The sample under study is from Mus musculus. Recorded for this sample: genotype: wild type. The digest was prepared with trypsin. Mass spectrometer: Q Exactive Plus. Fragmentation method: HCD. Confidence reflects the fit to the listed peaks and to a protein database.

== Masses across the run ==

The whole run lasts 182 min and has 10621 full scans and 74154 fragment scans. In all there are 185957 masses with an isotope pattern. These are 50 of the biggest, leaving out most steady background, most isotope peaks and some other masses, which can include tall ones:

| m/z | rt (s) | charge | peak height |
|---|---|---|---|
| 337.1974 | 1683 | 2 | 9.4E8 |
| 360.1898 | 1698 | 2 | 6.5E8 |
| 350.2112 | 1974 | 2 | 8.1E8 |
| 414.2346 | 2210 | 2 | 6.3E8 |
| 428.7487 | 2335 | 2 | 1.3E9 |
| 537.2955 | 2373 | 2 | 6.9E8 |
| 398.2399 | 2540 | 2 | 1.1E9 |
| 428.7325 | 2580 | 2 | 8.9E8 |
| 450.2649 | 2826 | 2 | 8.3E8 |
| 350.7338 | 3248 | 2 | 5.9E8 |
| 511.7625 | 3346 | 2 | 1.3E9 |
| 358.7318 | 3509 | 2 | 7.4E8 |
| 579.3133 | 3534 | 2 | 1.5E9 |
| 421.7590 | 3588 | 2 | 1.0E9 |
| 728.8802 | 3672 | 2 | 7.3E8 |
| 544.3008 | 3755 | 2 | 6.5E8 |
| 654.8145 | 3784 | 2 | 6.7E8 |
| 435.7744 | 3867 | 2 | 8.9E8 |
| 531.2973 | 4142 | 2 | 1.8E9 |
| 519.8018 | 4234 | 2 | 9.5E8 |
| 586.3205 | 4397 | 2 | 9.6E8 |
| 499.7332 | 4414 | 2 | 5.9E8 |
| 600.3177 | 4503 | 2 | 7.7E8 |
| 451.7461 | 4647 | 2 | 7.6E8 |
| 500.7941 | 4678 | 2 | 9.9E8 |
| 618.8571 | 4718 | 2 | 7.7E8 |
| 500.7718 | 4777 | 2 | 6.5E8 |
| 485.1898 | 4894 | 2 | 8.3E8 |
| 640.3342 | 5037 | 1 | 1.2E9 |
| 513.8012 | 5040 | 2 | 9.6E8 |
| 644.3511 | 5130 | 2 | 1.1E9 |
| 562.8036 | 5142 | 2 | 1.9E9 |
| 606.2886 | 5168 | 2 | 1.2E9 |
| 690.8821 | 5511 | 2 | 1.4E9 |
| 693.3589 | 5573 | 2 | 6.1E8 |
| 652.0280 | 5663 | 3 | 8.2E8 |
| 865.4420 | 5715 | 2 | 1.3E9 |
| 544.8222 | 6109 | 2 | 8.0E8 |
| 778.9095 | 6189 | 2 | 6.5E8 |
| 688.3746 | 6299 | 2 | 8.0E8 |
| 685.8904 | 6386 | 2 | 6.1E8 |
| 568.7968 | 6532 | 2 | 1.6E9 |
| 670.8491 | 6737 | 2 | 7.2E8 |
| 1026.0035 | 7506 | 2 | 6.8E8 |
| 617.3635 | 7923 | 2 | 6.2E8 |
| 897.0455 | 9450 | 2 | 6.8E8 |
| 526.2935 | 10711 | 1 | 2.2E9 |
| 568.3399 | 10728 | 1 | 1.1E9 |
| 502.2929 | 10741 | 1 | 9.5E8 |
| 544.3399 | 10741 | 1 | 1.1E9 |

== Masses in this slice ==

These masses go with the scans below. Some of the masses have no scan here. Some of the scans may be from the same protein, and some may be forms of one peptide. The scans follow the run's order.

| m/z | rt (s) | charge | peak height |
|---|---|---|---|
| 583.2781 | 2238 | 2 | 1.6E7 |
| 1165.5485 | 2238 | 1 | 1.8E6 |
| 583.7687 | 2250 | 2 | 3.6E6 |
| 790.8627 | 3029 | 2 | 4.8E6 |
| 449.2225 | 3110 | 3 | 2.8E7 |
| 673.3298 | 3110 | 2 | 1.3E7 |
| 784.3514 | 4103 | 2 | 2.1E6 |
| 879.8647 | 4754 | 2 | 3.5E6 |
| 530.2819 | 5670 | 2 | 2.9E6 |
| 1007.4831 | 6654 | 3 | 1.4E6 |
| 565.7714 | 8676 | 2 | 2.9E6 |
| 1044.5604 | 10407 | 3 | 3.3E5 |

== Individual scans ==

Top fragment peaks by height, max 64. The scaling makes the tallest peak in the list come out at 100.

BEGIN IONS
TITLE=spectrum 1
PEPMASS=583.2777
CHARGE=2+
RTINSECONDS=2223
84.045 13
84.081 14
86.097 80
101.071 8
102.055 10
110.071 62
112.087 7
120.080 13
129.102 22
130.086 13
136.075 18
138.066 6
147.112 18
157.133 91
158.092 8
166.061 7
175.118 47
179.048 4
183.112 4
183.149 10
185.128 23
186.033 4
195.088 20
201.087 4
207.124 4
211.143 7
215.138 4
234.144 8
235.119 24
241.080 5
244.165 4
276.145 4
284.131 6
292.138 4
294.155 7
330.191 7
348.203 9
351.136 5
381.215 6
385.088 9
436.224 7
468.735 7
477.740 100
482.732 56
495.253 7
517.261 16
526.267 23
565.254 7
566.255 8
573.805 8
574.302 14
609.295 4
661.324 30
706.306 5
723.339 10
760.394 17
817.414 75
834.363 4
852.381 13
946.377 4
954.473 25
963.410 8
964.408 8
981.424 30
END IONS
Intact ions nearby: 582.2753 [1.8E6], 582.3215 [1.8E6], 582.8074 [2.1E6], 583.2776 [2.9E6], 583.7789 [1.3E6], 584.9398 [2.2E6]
What it could be:
1) AIEENNNFSK, probability 0.95
Explained peaks:
  147.112 y1+
  234.144 y2+
  381.215 y3+
  495.253 y4+
  609.295 y5+
  723.339 y6+
  852.381 y7+
  981.424 y8+
  185.128 b2+
  129.102 y1-H2O+
  130.086 y1-NH3+
  706.306 y6-NH3+
  834.363 y7-H2O+
  963.410 y8-H2O+
  157.133 a2+
  84.045 E-H2O immonium
  84.081 K-NH3 immonium
  86.097 L/I immonium
  102.055 E immonium
  120.080 F immonium
  964.408 y8-H2O+ isotope

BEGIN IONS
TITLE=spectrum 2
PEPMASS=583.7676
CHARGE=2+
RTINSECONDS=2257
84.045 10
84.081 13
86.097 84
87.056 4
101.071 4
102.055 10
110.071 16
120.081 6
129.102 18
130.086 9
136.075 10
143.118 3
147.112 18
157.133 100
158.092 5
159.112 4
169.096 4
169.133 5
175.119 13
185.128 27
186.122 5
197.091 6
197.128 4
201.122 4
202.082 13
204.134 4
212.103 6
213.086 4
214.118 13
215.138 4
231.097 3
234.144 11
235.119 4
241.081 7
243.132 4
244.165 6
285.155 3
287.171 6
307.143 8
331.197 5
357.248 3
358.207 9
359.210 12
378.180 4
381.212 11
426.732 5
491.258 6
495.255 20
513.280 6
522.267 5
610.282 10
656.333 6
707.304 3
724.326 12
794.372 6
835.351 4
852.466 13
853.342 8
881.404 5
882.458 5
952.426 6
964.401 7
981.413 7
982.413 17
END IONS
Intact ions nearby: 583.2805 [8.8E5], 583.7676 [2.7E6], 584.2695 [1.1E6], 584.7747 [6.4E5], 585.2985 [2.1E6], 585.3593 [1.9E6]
Relative to scan 1, the neutral mass is about 0.98 Da heavier. Recurring here: scan 1's b2+, y1+, y2+, y3+ and y4+. Shifted by that mass: that scan's y5+ to 610.282, y6+ to 724.326, y8+ to 982.413.
What it could be:
1) AIEENN(deam)NFSK, probability 0.90
Explained peaks:
  147.112 y1+
  234.144 y2+
  381.212 y3+
  495.255 y4+
  610.282 y5+
  724.326 y6+
  982.413 y8+
  185.128 b2+
  129.102 y1-H2O+
  130.086 y1-NH3+
  707.304 y6-NH3+
  835.351 y7-H2O+
  964.401 y8-H2O+
  157.133 a2+
  215.138 int IE-CO
  243.132 int IE
  84.045 E-H2O immonium
  84.081 K-NH3 immonium
  86.097 L/I immonium
  87.056 N immonium
  102.055 E immonium
  120.081 F immonium

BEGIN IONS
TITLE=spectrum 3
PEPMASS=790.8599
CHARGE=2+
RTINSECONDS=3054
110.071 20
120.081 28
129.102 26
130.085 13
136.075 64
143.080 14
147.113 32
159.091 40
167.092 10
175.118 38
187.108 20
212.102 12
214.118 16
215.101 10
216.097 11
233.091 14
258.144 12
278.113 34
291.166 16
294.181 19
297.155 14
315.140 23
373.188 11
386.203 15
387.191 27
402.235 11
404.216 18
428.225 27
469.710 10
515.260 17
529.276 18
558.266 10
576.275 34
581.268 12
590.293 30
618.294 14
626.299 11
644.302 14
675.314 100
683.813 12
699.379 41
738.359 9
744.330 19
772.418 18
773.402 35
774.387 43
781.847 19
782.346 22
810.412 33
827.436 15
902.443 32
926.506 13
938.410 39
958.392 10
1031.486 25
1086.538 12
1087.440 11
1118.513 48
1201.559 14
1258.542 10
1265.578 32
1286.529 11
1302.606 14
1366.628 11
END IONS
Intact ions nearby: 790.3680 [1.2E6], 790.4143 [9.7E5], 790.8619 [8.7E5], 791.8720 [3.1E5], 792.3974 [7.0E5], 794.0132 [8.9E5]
What it could be:
1) DVTNNVH(cam)YENYR, probability 0.90
Explained peaks:
  175.118 y1+
  581.268 y4+
  744.330 y5+
  938.410 y6+
  469.710 y6++
  576.275 y8++
  1265.578 y9+
  1366.628 y10+
  683.813 y10++
  215.101 b2+
  187.108 a2+
  781.847 parent-H2O++
  782.346 parent-NH3++
  110.071 H immonium
  136.075 Y immonium

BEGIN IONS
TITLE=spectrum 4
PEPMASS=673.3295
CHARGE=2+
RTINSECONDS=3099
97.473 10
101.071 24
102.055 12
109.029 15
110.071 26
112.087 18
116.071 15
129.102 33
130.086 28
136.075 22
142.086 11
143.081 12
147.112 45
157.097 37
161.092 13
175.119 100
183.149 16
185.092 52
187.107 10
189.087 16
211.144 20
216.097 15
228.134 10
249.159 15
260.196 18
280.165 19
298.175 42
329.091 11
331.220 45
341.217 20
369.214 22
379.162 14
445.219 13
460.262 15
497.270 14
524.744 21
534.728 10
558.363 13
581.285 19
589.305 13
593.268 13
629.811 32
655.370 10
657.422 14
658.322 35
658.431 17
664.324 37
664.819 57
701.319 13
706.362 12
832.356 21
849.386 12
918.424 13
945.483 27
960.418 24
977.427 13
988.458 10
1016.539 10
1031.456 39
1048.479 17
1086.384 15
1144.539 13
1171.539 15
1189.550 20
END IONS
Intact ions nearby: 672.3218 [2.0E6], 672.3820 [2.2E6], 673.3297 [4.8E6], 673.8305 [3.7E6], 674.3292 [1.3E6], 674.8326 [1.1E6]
What it could be:
1) SPLAQMEEERR, probability 0.99
Explained peaks:
  175.119 y1+
  331.220 y2+
  460.262 y3+
  589.305 y4+
  849.386 y6+
  1048.479 y8+
  524.744 y8++
  581.285 y9++
  629.811 y10++
  185.092 b2+
  298.175 b3+
  369.214 b4+
  497.270 b5+
  1171.539 b10+
  701.319 y5-NH3+
  832.356 y6-NH3+
  960.418 y7-NH3+
  1031.456 y8-NH3+
  1144.539 y9-NH3+
  280.165 b3-H2O+
  157.097 a2+
  341.217 a4+
  664.324 parent-H2O++
  664.819 parent-NH3++
  183.149 int PL-CO
  211.144 int PL
  101.071 Q immonium
  102.055 E immonium
  112.087 R-NH3 immonium

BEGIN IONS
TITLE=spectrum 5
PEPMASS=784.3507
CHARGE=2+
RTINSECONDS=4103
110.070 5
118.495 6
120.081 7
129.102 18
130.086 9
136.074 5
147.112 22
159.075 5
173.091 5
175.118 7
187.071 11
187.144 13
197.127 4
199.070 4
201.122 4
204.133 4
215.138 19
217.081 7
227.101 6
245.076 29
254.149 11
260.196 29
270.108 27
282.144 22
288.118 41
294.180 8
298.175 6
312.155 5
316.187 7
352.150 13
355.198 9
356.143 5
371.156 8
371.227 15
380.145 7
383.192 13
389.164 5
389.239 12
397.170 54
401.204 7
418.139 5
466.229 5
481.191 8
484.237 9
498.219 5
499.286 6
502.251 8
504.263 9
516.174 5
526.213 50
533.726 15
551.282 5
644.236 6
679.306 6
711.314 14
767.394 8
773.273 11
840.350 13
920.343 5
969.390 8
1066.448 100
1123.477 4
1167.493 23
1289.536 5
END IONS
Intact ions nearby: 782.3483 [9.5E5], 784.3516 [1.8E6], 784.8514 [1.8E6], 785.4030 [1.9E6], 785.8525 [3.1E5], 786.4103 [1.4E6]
What it could be:
1) ADTLTPEEC(cam)QQ(deam)FK, probability 0.50
2) ADTLTPEEC(cam)Q(deam)QFK, probability 0.45
The fragments leave the site open.
Explained peaks, taking the likeliest candidate:
  147.112 y1+
  294.180 y2+
  551.282 y4+
  711.314 y5+
  840.350 y6+
  969.390 y7+
  1066.448 y8+
  533.726 y8++
  1167.493 y9+
  187.071 b2+
  288.118 b3+
  401.204 b4+
  502.251 b5+
  129.102 y1-H2O+
  130.086 y1-NH3+
  270.108 b3-H2O+
  383.192 b4-H2O+
  484.237 b5-H2O+
  159.075 a2+
  187.144 int TL-CO
  197.127 int TL-H2O
  199.070 int DT-H2O
  215.138 int TL
  217.081 int DT
  227.101 int PE
  298.175 int TLT-H2O
  316.187 int TLT
  356.143 int PEE
  418.139 int EC(cam)Q
  516.174 int PEEC(cam)
  644.236 int PEEC(cam)Q
  773.273 int PEEC(cam)QQ(deam)
  120.081 F immonium

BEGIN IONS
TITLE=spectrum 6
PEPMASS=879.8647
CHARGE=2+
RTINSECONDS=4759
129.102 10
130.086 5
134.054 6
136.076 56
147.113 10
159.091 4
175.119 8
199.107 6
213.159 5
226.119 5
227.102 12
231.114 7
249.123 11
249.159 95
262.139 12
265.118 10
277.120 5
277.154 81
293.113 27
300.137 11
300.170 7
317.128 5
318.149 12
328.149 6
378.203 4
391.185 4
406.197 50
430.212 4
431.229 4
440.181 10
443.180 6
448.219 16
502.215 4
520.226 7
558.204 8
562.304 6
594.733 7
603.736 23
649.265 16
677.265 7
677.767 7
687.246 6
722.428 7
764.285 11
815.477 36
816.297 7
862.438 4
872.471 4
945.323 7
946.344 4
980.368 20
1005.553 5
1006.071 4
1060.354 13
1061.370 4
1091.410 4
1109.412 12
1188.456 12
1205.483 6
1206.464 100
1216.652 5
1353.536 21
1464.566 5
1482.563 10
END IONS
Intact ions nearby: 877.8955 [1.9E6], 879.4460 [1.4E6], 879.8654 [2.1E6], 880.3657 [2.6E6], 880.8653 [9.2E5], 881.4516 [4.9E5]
What it could be:
1) IYEFPETDDEEEN(deam)K, probability 0.99
Explained peaks:
  147.113 y1+
  262.139 y2+
  391.185 y3+
  520.226 y4+
  649.265 y5+
  764.285 y6+
  980.368 y8+
  1109.412 y9+
  1206.464 y10+
  603.736 y10++
  1353.536 y11+
  677.265 y11++
  1482.563 y12+
  277.154 b2+
  406.197 b3+
  129.102 y1-H2O+
  130.086 y1-NH3+
  502.215 y4-H2O+
  1091.410 y9-H2O+
  1188.456 y10-H2O+
  594.733 y10-H2O++
  1464.566 y12-H2O+
  249.159 a2+
  378.203 a3+
  199.107 int PE-CO
  227.102 int PE
  249.123 int EF-CO
  265.118 int YE-CO
  277.120 int EF
  293.113 int YE
  328.149 int PET
  440.181 int YEF
  443.180 int PETD
  558.204 int PETDD
  687.246 int PETDDE
  136.076 Y immonium
  677.767 y11++ isotope

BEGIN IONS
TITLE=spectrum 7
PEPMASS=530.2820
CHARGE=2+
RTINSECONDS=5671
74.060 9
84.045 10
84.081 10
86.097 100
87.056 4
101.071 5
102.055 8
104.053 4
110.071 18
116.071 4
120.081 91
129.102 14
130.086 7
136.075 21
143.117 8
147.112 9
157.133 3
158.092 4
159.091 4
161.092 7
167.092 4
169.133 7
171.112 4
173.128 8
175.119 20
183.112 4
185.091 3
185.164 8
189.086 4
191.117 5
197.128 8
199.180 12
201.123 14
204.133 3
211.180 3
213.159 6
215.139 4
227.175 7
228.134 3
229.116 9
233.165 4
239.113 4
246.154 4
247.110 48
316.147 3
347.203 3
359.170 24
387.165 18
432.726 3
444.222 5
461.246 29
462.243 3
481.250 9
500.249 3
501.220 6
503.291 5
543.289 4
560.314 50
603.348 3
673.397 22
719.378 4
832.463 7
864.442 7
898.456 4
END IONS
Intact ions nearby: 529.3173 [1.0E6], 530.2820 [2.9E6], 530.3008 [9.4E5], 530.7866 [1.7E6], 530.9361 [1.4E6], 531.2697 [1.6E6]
What it could be:
1) (pyro)-QGAFLVNTAR, probability 0.99
Explained peaks:
  175.119 y1+
  246.154 y2+
  347.203 y3+
  461.246 y4+
  560.314 y5+
  673.397 y6+
  387.165 b4+
  500.249 b5+
  158.092 y1-NH3+
  444.222 y4-NH3+
  543.289 y5-NH3+
  84.045 a1+
  359.170 a4+
  185.164 int LV-CO
  213.159 int LV
  74.060 T immonium
  86.097 L/I immonium
  87.056 N immonium
  101.071 Q immonium
  120.081 F immonium

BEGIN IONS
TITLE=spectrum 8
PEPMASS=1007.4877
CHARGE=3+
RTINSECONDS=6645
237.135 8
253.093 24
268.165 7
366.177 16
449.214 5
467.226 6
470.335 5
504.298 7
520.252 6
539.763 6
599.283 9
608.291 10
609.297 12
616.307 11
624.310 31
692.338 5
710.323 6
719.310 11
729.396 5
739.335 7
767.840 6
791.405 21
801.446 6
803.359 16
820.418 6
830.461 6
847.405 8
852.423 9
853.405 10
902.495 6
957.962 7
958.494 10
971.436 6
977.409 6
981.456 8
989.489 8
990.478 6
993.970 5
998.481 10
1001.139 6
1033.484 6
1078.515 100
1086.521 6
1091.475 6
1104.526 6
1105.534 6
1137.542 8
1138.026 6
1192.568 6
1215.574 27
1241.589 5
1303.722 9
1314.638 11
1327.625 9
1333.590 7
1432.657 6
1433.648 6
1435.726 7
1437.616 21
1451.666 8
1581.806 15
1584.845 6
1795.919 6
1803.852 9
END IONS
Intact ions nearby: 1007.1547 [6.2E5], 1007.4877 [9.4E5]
What it could be:
1) DHLTAATHWASMDPAVVHPELN(deam)GAAYSR picked at isotope +2, probability 0.90
Explained peaks:
  624.310 y6+
  739.335 y7+
  852.423 y8+
  981.456 y9+
  1078.515 y10+
  539.763 y10++
  1215.574 y11+
  608.291 y11++
  1314.638 y12+
  1581.806 y15+
  791.405 y15++
  957.962 y18++
  1086.521 y20++
  253.093 b2+
  366.177 b3+
  467.226 b4+
  609.297 b6+
  847.405 b8+
  1033.484 b9+
  1104.526 b10+
  1437.616 b13+
  719.310 b13++
  767.840 b14++
  803.359 b15++
  1803.852 b17+
  599.283 y11-H2O++
  449.214 b4-H2O+
  520.252 b5-H2O+
  692.338 b7-H2O+
  1001.139 parent-NH3+++
  237.135 int VH
  268.165 int PAV
  1105.534 b10+ isotope

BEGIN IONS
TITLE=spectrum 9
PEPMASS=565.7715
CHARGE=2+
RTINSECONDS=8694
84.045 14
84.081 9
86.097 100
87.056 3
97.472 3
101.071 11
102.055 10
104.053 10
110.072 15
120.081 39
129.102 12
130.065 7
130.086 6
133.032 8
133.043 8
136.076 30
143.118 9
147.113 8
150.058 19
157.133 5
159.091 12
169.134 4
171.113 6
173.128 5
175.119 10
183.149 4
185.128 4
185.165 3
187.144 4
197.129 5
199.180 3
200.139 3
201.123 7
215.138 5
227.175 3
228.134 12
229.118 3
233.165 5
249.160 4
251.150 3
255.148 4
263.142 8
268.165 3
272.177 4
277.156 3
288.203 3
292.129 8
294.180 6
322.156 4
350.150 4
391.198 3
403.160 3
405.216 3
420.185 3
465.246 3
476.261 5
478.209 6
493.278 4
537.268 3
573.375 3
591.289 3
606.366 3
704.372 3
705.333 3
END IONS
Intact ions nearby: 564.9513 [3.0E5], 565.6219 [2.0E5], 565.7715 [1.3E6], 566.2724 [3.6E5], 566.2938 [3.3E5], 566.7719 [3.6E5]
What it could be:
1) VQYQWYLM, probability 0.55
2) another sequence or form, probability 0.45
Explained peaks:
  150.058 y1+
  263.142 y2+
  228.134 b2+
  391.198 b3+
  705.333 b5+
  200.139 a2+
  420.185 int QYQ
  478.209 int YQW
  591.289 int QWYL
  84.045 Q-NH3 immonium
  86.097 L/I immonium
  101.071 Q immonium
  104.053 M immonium
  136.076 Y immonium
  159.091 W immonium

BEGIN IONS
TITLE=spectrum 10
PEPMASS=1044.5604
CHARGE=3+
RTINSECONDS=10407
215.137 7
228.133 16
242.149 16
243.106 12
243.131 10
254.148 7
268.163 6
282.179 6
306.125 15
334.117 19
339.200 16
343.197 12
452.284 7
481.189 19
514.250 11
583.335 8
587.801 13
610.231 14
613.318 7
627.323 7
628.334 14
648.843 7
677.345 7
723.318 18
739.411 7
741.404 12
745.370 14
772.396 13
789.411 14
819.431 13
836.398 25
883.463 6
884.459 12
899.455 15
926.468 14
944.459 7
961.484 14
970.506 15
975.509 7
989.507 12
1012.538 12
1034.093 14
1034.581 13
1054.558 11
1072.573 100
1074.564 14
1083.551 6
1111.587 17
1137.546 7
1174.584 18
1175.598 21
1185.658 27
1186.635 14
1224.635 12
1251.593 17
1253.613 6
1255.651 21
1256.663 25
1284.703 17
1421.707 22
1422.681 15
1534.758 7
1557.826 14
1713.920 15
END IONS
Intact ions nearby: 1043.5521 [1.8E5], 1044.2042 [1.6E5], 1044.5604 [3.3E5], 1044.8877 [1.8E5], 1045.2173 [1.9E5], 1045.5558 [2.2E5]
What it could be:
1) M(ox)WFEILPGLAIMGVC(cam)LVIPGVSTAYIHK, probability 0.90
Explained peaks:
  819.431 y7+
  975.509 y9+
  1072.573 y10+
  1185.658 y11+
  1284.703 y12+
  1557.826 y14+
  1713.920 y16+
  334.117 b2+
  481.189 b3+
  610.231 b4+
  723.318 b5+
  836.398 b6+
  1174.584 b10+
  1054.558 y10-H2O+
  970.506 y18-H2O++
  772.396 b6-CH4SO+
  926.468 b8-CH4SO+
  306.125 a2+
  242.149 int GLA
  254.148 int PGV
  268.163 int LPG
  339.200 int PGLA
  452.284 int PGLAI

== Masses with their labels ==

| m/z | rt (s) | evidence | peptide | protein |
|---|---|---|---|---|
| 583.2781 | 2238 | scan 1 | AIEENNNFSK | Stmn1 (or a close relative) |
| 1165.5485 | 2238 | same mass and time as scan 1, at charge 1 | AIEENNNFSK | Stmn1 (or a close relative) |
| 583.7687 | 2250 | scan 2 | AIEENN(deam)NFSK | Stmn1 (or a close relative) |
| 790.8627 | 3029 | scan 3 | DVTNNVH(cam)YENYR | Septin7 |
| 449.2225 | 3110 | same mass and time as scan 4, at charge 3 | SPLAQMEEERR | Septin7 |
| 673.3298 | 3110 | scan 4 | SPLAQMEEERR | Septin7 |
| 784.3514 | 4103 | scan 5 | ADTLTPEEC(cam)QQ(deam)FK (site uncertain) | Septin7 |
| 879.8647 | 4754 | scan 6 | IYEFPETDDEEEN(deam)K | Septin7 |
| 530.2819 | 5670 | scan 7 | (pyro)-QGAFLVNTAR | Ctbp1 |
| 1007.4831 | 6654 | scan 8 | DHLTAATHWASMDPAVVHPELN(deam)GAAYSR picked at isotope +2 | Ctbp1 |
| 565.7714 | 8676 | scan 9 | VQYQWYLM (uncertain) | Ndufa1, if the peptide is right |
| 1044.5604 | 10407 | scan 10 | M(ox)WFEILPGLAIMGVC(cam)LVIPGVSTAYIHK | Ndufa1 |

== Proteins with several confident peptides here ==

- Scans 3, 4, 5 and 6: 4 peptides of Septin-7 (Septin7, O55131). These scans cover residues 195-207, 221-234, 298-309 and 333-343 of its 436 residues.
- Scans 7 and 8: 2 peptides of C-terminal-binding protein 1 (Ctbp1, O88712). These scans cover residues 257-266 and 354-381 of its 441 residues.